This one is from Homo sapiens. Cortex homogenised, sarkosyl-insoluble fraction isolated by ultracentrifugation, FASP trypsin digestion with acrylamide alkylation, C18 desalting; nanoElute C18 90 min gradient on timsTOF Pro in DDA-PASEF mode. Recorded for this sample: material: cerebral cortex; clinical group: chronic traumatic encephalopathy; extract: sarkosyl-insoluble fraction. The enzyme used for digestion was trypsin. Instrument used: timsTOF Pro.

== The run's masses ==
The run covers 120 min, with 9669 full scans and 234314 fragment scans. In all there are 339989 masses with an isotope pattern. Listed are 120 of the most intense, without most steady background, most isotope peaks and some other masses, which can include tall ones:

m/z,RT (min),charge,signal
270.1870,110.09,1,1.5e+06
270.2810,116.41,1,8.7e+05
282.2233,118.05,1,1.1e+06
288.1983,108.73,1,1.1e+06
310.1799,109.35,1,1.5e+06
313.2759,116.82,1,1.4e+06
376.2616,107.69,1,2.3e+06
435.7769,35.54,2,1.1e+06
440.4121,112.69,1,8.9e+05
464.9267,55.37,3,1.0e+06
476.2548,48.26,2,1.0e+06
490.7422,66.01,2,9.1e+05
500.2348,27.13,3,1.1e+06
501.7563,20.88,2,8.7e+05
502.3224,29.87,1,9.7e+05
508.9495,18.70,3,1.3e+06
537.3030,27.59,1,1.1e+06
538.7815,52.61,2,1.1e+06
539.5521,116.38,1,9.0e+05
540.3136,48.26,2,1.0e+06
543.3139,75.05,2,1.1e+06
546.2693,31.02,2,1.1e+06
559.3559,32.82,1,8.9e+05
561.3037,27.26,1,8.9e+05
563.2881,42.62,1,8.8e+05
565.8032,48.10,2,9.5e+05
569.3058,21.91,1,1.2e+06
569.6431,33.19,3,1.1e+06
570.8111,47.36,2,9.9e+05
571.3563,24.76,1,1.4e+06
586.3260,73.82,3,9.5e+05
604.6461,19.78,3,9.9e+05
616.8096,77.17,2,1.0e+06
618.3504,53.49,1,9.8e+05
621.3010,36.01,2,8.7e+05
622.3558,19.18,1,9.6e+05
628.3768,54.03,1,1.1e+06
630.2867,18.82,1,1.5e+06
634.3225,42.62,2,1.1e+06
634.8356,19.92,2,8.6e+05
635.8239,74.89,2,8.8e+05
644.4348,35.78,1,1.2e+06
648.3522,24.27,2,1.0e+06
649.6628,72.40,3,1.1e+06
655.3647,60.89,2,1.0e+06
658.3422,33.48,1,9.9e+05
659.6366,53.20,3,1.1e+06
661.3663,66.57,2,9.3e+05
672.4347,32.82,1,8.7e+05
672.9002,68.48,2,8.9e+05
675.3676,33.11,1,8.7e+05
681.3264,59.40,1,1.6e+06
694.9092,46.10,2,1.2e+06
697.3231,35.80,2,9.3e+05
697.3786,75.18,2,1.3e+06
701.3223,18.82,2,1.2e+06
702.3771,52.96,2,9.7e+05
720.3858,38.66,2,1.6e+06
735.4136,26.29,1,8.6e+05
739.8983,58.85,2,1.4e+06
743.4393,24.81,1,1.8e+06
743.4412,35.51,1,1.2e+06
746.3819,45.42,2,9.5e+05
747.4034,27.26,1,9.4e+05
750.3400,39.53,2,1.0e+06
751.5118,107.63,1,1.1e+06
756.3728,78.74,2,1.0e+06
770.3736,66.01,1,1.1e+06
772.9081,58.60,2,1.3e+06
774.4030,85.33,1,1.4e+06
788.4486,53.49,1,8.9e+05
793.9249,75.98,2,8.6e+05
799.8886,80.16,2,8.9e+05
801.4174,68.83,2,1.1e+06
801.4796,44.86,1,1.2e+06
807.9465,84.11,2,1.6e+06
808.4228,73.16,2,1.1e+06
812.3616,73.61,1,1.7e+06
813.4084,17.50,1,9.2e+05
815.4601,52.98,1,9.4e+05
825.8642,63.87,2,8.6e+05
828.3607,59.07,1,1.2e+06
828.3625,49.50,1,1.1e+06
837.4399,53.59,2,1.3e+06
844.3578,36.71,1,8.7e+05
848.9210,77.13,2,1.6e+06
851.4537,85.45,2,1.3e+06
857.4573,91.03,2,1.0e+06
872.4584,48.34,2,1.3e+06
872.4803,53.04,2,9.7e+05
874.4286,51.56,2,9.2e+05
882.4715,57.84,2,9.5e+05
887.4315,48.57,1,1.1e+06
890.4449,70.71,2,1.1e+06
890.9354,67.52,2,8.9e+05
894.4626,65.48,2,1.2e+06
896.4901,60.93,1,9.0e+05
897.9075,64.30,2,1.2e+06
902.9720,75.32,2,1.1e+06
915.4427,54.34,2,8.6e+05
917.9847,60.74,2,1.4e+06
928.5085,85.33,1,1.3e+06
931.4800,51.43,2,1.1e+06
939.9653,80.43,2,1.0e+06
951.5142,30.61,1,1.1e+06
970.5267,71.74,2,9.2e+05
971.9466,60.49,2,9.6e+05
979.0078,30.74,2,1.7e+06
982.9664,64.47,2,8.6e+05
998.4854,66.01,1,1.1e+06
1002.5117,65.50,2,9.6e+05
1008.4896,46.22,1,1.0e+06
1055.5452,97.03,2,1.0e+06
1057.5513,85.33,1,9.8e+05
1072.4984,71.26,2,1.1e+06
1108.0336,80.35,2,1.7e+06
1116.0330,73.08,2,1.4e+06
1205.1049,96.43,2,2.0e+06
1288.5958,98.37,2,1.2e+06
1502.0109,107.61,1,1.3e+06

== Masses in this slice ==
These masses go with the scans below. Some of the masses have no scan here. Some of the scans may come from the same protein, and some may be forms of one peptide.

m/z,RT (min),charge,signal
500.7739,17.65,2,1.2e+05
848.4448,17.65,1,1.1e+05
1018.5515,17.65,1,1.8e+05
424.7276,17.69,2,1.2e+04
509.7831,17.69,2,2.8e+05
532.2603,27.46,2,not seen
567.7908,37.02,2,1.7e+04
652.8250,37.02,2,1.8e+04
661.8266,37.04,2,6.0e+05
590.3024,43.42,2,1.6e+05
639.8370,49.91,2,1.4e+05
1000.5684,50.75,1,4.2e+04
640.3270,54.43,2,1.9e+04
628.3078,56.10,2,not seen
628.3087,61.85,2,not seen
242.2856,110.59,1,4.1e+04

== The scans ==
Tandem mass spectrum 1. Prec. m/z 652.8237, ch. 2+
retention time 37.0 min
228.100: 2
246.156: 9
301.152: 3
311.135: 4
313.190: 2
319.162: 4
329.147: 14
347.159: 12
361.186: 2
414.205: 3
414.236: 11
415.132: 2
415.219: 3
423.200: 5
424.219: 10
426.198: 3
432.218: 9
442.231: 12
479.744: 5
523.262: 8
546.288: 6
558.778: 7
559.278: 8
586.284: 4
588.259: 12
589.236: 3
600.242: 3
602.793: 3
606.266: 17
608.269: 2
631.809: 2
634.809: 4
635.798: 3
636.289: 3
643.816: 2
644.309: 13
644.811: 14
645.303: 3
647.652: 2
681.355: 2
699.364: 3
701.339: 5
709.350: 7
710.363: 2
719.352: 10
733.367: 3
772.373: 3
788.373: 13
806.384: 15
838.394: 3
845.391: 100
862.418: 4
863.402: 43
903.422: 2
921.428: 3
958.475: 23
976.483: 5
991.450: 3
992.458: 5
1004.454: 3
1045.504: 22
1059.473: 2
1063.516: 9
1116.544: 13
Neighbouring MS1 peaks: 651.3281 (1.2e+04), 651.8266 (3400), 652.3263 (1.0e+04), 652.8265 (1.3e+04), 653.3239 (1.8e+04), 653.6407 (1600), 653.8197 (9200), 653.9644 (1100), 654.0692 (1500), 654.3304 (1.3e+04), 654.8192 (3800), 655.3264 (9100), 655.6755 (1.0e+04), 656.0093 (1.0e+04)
Plausible peptides:
1) TSASIGS(-18.01)LC(+71.04)ADAR (prob. 0.40)
2) TSAS(-18.01)IGSLC(+71.04)ADAR (prob. 0.40)
Source protein: Myelin proteolipid protein (PLP1, P60201), if the peptide is right
Peak labels (top candidate): y2 (246.156), a4 (319.162), b4-H2O (329.147), b4 (347.159), y3 (361.186), y4-H2O (414.205), y8^2 (423.200), y4 (432.218), b5-H2O (442.231), y9^2 (479.744), y10^2 (523.262), y11^2 (558.778), y11^2+i (559.278), b7 (586.284), y5-H2O (588.259), y5-NH3 (589.236), y5 (606.266), precursor-H2O^2 (643.816), precursor-NH3^2 (644.309), precursor-NH3^2+i (644.811), b8-H2O (681.355), b8 (699.364), y6-H2O (701.339), y6 (719.352), y7 (788.373), y8 (845.391), y9 (958.475), y10 (1045.504), b11 (1059.473), y11 (1116.544)

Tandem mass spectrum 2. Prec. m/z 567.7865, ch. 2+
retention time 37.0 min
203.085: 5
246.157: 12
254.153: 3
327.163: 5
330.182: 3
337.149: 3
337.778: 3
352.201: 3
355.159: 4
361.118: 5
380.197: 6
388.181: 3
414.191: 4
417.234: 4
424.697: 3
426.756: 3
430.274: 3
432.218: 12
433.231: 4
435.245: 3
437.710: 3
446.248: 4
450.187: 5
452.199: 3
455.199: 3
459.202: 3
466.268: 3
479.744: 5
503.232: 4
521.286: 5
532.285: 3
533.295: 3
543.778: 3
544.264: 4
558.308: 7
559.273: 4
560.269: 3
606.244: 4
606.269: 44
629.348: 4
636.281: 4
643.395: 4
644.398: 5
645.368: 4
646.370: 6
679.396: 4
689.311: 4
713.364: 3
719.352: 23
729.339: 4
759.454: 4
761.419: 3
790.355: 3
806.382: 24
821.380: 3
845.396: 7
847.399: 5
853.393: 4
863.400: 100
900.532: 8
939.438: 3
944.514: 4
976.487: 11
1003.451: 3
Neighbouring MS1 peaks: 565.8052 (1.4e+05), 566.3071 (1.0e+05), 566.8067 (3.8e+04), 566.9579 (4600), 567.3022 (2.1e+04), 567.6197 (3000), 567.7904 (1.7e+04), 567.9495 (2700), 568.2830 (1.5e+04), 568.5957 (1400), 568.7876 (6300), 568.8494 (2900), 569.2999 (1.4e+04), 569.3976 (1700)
Plausible peptides:
1) ASIGSLC(+71.04)ADAR (prob. 0.99)
Source protein: Myelin proteolipid protein (PLP1, P60201)
Peak labels: y2 (246.157), b3-H2O (254.153), internal C(+71.04)AD (361.118), y4 (432.218), y9-H2O^2 (479.744), precursor-NH3^2 (559.273), y5 (606.269), y6 (719.352), y7 (806.382), y8-H2O (845.396), y8 (863.400), y9 (976.487)

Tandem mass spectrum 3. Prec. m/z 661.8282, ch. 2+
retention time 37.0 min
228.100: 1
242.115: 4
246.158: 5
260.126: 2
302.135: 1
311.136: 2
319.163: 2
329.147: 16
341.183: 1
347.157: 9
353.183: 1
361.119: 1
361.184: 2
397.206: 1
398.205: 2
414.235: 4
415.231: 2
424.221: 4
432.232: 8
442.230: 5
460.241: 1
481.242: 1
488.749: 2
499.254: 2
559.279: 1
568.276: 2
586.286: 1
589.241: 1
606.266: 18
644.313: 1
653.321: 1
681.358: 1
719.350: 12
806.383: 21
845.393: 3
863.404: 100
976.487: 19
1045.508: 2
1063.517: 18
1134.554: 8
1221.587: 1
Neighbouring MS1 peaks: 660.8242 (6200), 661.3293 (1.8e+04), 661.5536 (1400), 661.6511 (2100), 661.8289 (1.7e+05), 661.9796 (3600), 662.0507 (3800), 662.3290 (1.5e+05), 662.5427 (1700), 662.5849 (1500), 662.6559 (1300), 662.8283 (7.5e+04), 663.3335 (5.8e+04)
Relative to scan 2, this peptide measures about 188.08 Da heavier. The two peak together, so the shorter may have broken off the longer in the ion source. Recurring here: that scan's y2, y5, y6, y7, y8 and y9.
Plausible peptides:
1) TSASIGSLC(+71.04)ADAR (prob. 0.99)
Source protein: Myelin proteolipid protein (PLP1, P60201)
Peak labels: b3-H2O (242.115), y2 (246.158), b3 (260.126), a4 (319.163), b4-H2O (329.147), b4 (347.157), internal C(+71.04)AD (361.119), y3 (361.184), b5-H2O (442.230), b5 (460.241), y9^2 (488.749), b6-H2O (499.254), b7-H2O (586.286), y5-NH3 (589.241), y5 (606.266), y6 (719.350), y7 (806.383), y8-H2O (845.393), y8 (863.404), y9 (976.487), y10-H2O (1045.508), y10 (1063.517), y11 (1134.554), y12 (1221.587)

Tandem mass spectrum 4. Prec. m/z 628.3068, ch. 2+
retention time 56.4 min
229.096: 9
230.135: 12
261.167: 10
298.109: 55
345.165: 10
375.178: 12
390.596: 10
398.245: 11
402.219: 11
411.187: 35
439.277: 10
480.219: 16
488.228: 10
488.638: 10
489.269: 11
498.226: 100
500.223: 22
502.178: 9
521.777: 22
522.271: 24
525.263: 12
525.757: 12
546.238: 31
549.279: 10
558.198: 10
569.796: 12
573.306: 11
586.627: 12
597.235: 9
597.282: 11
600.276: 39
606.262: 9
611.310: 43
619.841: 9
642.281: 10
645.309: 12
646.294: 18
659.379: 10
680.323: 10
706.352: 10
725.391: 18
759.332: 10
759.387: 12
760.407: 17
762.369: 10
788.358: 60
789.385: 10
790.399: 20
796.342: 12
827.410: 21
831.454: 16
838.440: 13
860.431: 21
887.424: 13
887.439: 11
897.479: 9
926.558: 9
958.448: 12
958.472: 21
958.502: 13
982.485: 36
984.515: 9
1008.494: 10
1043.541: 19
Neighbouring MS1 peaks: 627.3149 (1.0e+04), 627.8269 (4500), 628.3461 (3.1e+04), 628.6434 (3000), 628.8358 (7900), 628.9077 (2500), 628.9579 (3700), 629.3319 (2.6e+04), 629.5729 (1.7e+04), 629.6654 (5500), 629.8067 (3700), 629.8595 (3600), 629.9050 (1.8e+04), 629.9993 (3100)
Plausible peptides:
1) VC(+71.04)GSNLLSIC(+47.98)K (prob. 0.40)
Source protein: Myelin proteolipid protein (PLP1, P60201), if the peptide is right
Peak labels: y2 (298.109), y3 (411.187), y4-H2O (480.219), y4 (498.226), y5 (611.310), b6 (645.309), b8-H2O (827.410), y7 (838.440), b9 (958.502), y9 (982.485)

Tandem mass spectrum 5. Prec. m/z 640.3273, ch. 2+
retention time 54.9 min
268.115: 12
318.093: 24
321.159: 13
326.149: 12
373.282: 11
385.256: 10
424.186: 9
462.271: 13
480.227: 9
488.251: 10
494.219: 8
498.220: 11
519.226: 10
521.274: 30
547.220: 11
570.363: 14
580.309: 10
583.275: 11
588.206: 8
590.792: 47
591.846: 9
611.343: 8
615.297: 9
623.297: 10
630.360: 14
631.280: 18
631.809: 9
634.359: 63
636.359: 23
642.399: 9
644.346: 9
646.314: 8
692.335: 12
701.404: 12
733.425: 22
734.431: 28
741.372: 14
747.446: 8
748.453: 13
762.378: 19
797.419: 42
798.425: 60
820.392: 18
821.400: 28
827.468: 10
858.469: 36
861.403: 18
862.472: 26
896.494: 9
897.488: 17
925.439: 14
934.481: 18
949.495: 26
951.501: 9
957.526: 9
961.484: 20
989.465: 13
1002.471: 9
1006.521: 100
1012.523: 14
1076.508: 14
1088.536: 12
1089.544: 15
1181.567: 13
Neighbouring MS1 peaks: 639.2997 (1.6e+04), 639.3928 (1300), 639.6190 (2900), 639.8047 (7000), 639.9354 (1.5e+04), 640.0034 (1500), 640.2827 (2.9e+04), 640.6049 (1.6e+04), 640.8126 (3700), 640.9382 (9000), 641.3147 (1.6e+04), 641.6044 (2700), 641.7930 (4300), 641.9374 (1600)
Plausible peptides:
1) VC(+71.04)GSN(+0.98)LLSIC(+71.04)K (prob. 0.99)
Source protein: Myelin proteolipid protein (PLP1, P60201)
Peak labels: y2 (321.159), internal LSIC(+71.04) (488.251), y4 (521.274), y10^2 (590.792), precursor-NH3^2 (631.809), y5 (634.359), y6 (747.446), y7 (862.472), y8 (949.495), y9 (1006.521)

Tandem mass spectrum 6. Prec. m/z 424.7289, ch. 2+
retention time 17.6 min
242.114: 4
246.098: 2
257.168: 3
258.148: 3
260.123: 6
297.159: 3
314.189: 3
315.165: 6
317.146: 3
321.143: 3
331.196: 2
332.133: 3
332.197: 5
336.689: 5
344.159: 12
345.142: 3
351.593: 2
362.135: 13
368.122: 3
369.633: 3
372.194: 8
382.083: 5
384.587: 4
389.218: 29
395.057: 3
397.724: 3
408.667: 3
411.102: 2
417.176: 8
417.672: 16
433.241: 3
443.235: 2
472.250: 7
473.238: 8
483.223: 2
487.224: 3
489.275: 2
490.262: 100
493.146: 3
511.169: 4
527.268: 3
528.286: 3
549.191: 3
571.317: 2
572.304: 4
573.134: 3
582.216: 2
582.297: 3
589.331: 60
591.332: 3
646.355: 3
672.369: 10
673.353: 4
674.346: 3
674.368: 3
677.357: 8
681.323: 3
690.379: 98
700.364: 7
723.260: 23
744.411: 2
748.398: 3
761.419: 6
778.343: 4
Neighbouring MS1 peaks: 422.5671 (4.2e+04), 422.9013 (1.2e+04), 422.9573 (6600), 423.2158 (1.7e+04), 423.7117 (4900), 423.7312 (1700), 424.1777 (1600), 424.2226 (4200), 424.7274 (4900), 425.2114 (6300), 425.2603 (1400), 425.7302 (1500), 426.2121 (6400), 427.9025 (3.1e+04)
Plausible peptides:
1) SATVTGGQK (prob. 0.99)
Source protein: Myelin proteolipid protein (PLP1, P60201)
Peak labels: b3-H2O (242.114), y2-NH3 (258.148), b3 (260.123), y3-NH3 (315.165), y3 (332.197), y7-H2O^2 (336.689), internal TGGQ (344.159), y4-NH3 (372.194), y4 (389.218), y5-H2O (472.250), y5-NH3 (473.238), y5 (490.262), y6-H2O (571.317), y6-NH3 (572.304), y6 (589.331), y7-H2O (672.369), y7-NH3 (673.353), y7 (690.379), y8 (761.419)

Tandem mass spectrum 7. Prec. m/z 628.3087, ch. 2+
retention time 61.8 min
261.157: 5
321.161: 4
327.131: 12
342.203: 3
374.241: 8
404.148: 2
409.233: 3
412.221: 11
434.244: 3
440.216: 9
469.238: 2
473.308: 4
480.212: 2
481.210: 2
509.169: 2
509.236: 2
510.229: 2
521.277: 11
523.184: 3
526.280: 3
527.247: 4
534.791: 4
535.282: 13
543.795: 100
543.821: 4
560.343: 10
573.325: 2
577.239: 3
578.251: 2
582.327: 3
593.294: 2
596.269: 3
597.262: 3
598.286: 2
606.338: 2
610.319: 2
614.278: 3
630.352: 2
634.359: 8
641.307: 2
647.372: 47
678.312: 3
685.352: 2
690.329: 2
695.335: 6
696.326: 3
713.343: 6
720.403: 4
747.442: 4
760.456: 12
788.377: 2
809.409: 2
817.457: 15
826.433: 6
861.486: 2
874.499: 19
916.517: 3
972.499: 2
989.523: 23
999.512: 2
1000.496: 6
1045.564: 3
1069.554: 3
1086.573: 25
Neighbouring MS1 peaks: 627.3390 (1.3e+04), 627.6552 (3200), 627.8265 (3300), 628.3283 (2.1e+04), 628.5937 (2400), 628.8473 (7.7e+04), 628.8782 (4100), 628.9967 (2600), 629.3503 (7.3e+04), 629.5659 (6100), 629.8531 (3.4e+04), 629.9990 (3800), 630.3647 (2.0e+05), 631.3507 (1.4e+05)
Plausible peptides:
1) VC(+47.98)GSNLLSIC(+71.04)K (prob. 0.35)
Source protein: Myelin proteolipid protein (PLP1, P60201), if the peptide is right
Peak labels: y2 (321.161), y3 (434.244), b5 (509.169), y4 (521.277), y5 (634.359), y6 (747.442), y7 (861.486)

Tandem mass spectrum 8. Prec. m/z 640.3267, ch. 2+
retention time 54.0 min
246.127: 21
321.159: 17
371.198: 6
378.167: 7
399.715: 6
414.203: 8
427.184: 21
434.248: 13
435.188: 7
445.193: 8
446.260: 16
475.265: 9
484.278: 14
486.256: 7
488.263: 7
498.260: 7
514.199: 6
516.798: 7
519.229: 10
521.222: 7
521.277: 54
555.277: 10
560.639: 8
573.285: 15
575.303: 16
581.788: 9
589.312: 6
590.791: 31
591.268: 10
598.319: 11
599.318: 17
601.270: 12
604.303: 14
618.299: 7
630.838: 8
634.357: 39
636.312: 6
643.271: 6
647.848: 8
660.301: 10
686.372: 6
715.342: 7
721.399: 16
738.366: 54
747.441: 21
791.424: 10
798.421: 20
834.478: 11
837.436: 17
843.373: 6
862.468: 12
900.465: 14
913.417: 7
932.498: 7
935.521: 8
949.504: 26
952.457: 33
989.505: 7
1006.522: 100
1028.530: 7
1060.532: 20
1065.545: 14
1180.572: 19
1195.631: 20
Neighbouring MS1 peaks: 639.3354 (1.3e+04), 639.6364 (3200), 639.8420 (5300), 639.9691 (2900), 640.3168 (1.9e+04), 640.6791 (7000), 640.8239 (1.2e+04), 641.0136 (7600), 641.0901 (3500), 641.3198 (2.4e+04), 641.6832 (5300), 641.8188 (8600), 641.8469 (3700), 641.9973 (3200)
The same precursor as scan 5. Recurring here: scan 5's y2, y4, y5, y6, y7, y8, y9 and y10^2.
Plausible peptides:
1) VC(+71.04)GSN(+0.98)LLSIC(+71.04)K (prob. 0.99)
Source protein: Myelin proteolipid protein (PLP1, P60201)
Peak labels: a2 (246.127), y2 (321.159), y3 (434.248), y4 (521.277), y10-H2O^2 (581.788), y10^2 (590.791), y5 (634.357), y6 (747.441), y7 (862.468), y8 (949.504), y9-NH3 (989.505), y9 (1006.522), y10 (1180.572)

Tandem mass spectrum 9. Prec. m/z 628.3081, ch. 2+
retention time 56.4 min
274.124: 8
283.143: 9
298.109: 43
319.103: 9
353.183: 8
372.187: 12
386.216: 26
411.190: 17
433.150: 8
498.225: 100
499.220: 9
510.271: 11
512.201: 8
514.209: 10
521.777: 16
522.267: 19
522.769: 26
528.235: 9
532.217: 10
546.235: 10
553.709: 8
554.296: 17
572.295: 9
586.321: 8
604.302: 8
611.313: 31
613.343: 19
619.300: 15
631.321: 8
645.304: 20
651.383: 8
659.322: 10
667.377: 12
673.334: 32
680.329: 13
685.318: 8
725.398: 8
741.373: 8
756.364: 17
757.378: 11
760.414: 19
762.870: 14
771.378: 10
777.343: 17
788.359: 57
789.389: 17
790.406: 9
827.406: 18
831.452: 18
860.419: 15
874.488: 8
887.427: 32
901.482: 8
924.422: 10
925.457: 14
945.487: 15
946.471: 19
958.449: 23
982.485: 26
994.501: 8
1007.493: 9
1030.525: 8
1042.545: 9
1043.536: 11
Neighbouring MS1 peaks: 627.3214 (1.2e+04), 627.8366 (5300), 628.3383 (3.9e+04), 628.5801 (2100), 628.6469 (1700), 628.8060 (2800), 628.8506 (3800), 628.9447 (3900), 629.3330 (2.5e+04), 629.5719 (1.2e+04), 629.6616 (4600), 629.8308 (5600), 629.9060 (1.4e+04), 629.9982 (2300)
Plausible peptides:
1) VC(+71.04)GSNLLSIC(+47.98)K (prob. 0.60)
Source protein: Myelin proteolipid protein (PLP1, P60201), if the peptide is right
Peak labels: b2 (274.124), y2 (298.109), internal GSNL (372.187), y3 (411.190), internal C(+71.04)GSN (433.150), y4 (498.225), b5-H2O (514.209), b5 (532.217), y5 (611.313), precursor-H2O^2 (619.300), b6 (645.304), b7-NH3 (741.373), b8-H2O (827.406), y8 (925.457), y9 (982.485)

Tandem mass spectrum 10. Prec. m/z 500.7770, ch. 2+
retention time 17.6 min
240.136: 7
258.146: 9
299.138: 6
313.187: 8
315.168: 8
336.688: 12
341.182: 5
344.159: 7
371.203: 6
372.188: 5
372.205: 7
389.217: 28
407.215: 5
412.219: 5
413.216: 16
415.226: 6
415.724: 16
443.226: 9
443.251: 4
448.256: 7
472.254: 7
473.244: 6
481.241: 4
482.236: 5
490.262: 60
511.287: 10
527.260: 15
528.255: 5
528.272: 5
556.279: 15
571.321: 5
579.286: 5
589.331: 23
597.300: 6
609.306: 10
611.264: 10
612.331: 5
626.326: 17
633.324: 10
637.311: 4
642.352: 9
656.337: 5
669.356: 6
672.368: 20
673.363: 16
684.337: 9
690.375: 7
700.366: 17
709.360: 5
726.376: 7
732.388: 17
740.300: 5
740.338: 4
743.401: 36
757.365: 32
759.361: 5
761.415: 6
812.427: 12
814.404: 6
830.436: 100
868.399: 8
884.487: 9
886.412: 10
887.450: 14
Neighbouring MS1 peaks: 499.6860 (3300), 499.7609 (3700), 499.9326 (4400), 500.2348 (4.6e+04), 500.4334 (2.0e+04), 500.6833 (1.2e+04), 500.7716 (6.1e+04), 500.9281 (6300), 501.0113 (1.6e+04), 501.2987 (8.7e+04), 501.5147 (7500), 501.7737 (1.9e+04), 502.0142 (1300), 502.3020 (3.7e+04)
Plausible peptides: unassigned

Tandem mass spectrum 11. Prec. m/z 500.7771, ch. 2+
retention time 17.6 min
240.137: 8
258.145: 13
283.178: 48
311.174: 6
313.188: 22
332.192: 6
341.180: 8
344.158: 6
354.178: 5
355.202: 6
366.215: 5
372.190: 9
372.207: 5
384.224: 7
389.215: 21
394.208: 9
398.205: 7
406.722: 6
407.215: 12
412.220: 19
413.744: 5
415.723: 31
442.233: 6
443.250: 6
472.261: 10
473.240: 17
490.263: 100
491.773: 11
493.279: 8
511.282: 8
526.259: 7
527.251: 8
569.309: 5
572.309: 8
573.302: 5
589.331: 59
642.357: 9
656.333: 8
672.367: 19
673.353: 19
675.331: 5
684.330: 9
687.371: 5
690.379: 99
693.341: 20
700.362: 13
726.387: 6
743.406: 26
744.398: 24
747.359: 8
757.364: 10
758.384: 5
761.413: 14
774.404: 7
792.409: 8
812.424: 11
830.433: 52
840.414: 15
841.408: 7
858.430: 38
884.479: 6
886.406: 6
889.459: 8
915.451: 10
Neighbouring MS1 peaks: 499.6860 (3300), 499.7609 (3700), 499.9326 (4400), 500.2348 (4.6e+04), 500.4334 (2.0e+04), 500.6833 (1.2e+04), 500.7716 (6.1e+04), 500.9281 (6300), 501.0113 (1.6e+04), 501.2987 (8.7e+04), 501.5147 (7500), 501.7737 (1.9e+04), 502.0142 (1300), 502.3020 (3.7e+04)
Relative to scan 6, the neutral mass is about 152.10 Da heavier. Shared peaks include scan 6's y3, y4, y5, y6, y7 and y8. Moved by the same mass: scan 6's b3 to 412.220 (b5 here).
Plausible peptides:
1) GLS(-18.01)ATVTGGQK (prob. 0.85)
Source protein: Myelin proteolipid protein (PLP1, P60201)
Peak labels: b3 (240.137), y2-NH3 (258.145), a4 (283.178), b4 (311.174), y3 (332.192), internal S(-18.01)ATV (341.180), internal TGGQ (344.158), y4-NH3 (372.190), y8-H2O^2 (372.207), a5 (384.224), y4 (389.215), b5-H2O (394.208), y9-H2O^2 (406.722), y9-NH3^2 (407.215), b5 (412.220), y9^2 (415.723), y10^2 (472.261), y5-NH3 (473.240), y5 (490.263), precursor-H2O^2 (491.773), b6-H2O (493.279), b6 (511.282), y6-NH3 (572.309), y6 (589.331), y7-H2O (672.367), y7-NH3 (673.353), y7 (690.379), b9 (726.387), y8-H2O (743.406), y8-NH3 (744.398), y8 (761.413), y9-H2O (812.424), y9 (830.433)

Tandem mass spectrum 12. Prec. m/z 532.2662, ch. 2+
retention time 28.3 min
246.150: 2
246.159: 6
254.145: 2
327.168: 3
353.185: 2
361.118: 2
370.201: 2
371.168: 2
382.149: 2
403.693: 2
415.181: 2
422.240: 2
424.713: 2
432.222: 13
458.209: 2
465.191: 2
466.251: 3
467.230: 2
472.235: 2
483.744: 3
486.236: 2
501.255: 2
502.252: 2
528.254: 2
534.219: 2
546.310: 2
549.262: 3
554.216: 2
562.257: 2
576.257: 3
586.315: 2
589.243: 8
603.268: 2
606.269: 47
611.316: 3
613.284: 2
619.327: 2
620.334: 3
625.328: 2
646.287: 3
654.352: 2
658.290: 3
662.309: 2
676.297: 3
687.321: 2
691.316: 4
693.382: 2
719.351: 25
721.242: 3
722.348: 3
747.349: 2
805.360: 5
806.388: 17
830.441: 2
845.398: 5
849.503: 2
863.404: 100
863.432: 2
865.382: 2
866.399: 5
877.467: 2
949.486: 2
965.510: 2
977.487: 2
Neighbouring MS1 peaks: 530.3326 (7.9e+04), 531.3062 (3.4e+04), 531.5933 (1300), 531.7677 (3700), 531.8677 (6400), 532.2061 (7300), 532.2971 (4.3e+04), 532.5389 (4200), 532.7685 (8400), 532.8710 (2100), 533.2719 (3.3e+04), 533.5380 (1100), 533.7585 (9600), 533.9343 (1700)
Compared with scan 2, this peptide measures about 71.04 Da lighter. Shared peaks include that scan's y2, y4, y5, y6, y7 and y8.
Plausible peptides:
1) SIGSLC(+71.04)ADAR (prob. 0.99)
Source protein: Myelin proteolipid protein (PLP1, P60201)
Peak labels: y2 (246.159), b4-H2O (327.168), internal C(+71.04)AD (361.118), y7^2 (403.693), y4 (432.222), y5-NH3 (589.243), y5 (606.269), y6 (719.351), y7 (806.388), y8-H2O (845.398), y8 (863.404)

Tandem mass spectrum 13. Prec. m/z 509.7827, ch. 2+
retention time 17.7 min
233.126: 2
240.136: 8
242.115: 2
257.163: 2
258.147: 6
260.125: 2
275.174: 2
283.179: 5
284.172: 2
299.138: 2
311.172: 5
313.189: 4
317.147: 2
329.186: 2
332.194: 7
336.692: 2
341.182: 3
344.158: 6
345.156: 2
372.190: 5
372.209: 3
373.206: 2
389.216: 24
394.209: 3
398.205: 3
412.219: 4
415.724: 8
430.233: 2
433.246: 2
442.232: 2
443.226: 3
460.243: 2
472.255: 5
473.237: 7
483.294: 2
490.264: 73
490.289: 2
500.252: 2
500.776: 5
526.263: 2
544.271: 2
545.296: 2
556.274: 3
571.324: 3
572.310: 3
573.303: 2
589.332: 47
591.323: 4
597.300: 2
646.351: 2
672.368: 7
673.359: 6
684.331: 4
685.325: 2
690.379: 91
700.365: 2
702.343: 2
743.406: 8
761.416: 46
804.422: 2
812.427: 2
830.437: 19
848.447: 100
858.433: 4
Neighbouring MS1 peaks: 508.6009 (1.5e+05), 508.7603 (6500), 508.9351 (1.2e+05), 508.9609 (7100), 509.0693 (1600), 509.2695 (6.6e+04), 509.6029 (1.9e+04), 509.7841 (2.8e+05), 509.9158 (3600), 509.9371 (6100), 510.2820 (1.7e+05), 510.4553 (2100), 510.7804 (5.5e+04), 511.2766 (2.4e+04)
Relative to scan 11, the neutral mass is about 18.01 Da heavier. Shared peaks include that scan's y3, y4, y5, y6, y7 and y8. Shifted by that mass: scan 11's b3 to 258.147, b4 to 329.186, b5 to 430.233, y9 to 848.447.
Plausible peptides:
1) GLSATVTGGQK (prob. 0.99)
Source protein: Myelin proteolipid protein (PLP1, P60201)
Peak labels: b3-H2O (240.136), internal SAT-H2O (242.115), y2-H2O (257.163), b3 (258.147), internal SAT (260.125), y2 (275.174), b4-H2O (311.172), b4 (329.186), y3 (332.194), y7-H2O^2 (336.692), internal TGGQ (344.158), y4-NH3 (372.190), y8-H2O^2 (372.209), internal LSAT (373.206), y4 (389.216), b5-H2O (412.219), y9-H2O^2 (415.724), b5 (430.233), y5-H2O (472.255), y5-NH3 (473.237), y5 (490.264), precursor-H2O^2 (500.776), y6-H2O (571.324), y6-NH3 (572.310), y6 (589.332), y7-H2O (672.368), y7-NH3 (673.359), y7 (690.379), y8-H2O (743.406), y8 (761.416), y9-H2O (830.437), y9 (848.447)

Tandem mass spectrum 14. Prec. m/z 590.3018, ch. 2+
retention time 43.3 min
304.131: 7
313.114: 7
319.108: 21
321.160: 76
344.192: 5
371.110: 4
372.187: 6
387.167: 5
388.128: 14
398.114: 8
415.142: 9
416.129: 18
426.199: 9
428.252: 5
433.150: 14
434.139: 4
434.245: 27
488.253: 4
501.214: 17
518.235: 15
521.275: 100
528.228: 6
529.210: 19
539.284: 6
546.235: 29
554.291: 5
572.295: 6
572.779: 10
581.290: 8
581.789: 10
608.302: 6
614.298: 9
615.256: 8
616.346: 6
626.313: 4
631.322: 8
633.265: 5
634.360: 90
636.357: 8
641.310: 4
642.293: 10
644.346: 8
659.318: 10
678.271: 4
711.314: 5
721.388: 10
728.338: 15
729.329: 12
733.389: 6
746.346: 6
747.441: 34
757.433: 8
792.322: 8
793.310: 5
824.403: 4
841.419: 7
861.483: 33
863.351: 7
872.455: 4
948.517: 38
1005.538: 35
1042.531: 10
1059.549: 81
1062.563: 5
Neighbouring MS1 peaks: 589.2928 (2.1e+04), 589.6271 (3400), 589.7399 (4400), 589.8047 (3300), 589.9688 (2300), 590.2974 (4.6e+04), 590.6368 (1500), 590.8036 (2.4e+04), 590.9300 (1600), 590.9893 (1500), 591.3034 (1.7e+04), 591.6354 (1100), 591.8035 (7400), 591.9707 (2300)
Compared with scan 8, the neutral mass is about 100.05 Da lighter. The peaks in common include scan 8's y2, y3, y4, y5 and y6.
Plausible peptides:
1) C(+71.04)GSNLLSIC(+71.04)K (prob. 0.99)
Source protein: Myelin proteolipid protein (PLP1, P60201)
Peak labels: y2-NH3 (304.131), b3 (319.108), y2 (321.160), internal GSNL (372.187), b4-H2O (415.142), b4-NH3 (416.129), internal SNLL (428.252), b4 (433.150), y3 (434.245), internal LSIC(+71.04) (488.253), a5 (518.235), y4 (521.275), b5-H2O (528.228), b5-NH3 (529.210), b5 (546.235), precursor-H2O^2 (581.290), precursor-NH3^2 (581.789), y5-H2O (616.346), a6 (631.322), y5 (634.360), b6-H2O (641.310), b6-NH3 (642.293), b6 (659.318), b7-H2O (728.338), b7-NH3 (729.329), b7 (746.346), y6 (747.441), b8-H2O (841.419), y7 (861.483), y8 (948.517), y9 (1005.538)

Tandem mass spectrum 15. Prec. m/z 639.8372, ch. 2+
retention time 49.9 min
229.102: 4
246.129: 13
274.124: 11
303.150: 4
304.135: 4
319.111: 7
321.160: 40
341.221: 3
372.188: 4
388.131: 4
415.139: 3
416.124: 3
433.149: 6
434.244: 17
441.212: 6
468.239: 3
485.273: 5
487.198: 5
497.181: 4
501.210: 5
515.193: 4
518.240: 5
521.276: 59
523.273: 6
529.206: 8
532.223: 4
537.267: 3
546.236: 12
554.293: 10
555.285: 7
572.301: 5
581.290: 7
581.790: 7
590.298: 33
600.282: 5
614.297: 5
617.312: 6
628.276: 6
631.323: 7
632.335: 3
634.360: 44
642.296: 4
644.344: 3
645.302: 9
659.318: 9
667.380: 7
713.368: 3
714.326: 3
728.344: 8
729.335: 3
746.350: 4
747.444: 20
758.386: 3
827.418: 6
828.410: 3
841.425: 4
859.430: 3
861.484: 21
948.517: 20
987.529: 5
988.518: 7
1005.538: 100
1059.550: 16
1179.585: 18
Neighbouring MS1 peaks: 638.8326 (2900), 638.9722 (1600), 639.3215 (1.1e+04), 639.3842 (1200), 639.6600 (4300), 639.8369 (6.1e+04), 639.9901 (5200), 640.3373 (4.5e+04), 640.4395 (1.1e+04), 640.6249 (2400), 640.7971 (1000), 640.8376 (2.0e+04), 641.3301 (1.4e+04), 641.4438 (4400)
Relative to scan 8, the neutral mass is about 0.98 Da lighter. Recurring here: scan 8's y2, y3, y4, y5 and y6. Shifted by that mass, divided by the ion's charge: that scan's y7 to 861.484, y8 to 948.517, y9 to 1005.538, y10 to 1179.585, y10^2 to 590.298.
Plausible peptides:
1) VC(+71.04)GSNLLSIC(+71.04)K (prob. 0.99)
Source protein: Myelin proteolipid protein (PLP1, P60201)
Peak labels: a2 (246.129), b2 (274.124), a3 (303.150), y2-NH3 (304.135), y2 (321.160), internal NLL (341.221), internal GSNL (372.188), internal C(+71.04)GSN (433.149), y3 (434.244), b5-NH3 (515.193), y4 (521.276), b5 (532.223), y10-H2O^2 (581.290), y10-NH3^2 (581.790), y10^2 (590.298), a6 (617.312), b6-NH3 (628.276), precursor-NH3^2 (631.323), y5 (634.360), b6 (645.302), y6 (747.444), b7 (758.386), b8-H2O (827.418), y7 (861.484), y8 (948.517), y9-H2O (987.529), y9-NH3 (988.518), y9 (1005.538), y10 (1179.585)

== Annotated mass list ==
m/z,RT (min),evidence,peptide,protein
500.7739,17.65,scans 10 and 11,GLS(-18.01)ATVTGGQK,PLP1
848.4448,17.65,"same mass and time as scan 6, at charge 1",SATVTGGQK,PLP1
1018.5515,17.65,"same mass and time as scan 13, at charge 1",GLSATVTGGQK,PLP1
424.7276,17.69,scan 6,SATVTGGQK,PLP1
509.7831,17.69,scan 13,GLSATVTGGQK,PLP1
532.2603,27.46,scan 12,SIGSLC(+71.04)ADAR,PLP1
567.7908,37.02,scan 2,ASIGSLC(+71.04)ADAR,PLP1
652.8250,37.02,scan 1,TSASIGS(-18.01)LC(+71.04)ADAR (only a guess),"PLP1, if the peptide is right"
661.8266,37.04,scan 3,TSASIGSLC(+71.04)ADAR,PLP1
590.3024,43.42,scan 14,C(+71.04)GSNLLSIC(+71.04)K,PLP1
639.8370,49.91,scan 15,VC(+71.04)GSNLLSIC(+71.04)K,PLP1
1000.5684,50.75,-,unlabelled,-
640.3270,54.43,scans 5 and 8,VC(+71.04)GSN(+0.98)LLSIC(+71.04)K,PLP1
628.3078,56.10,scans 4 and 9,VC(+71.04)GSNLLSIC(+47.98)K (uncertain),"PLP1, if the peptide is right"
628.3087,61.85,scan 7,VC(+47.98)GSNLLSIC(+71.04)K (only a guess),"PLP1, if the peptide is right"
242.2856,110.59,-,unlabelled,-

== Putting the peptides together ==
- Scans 2, 3, 5, 6, 8, 11, 12, 13, 14 and 15: 7 peptides of Myelin proteolipid protein (PLP1, P60201). These scans cover residues 112-122, 193-205 and 219-229 of its 277 residues. Scans 1, 4, 7 and 9 may belong here too.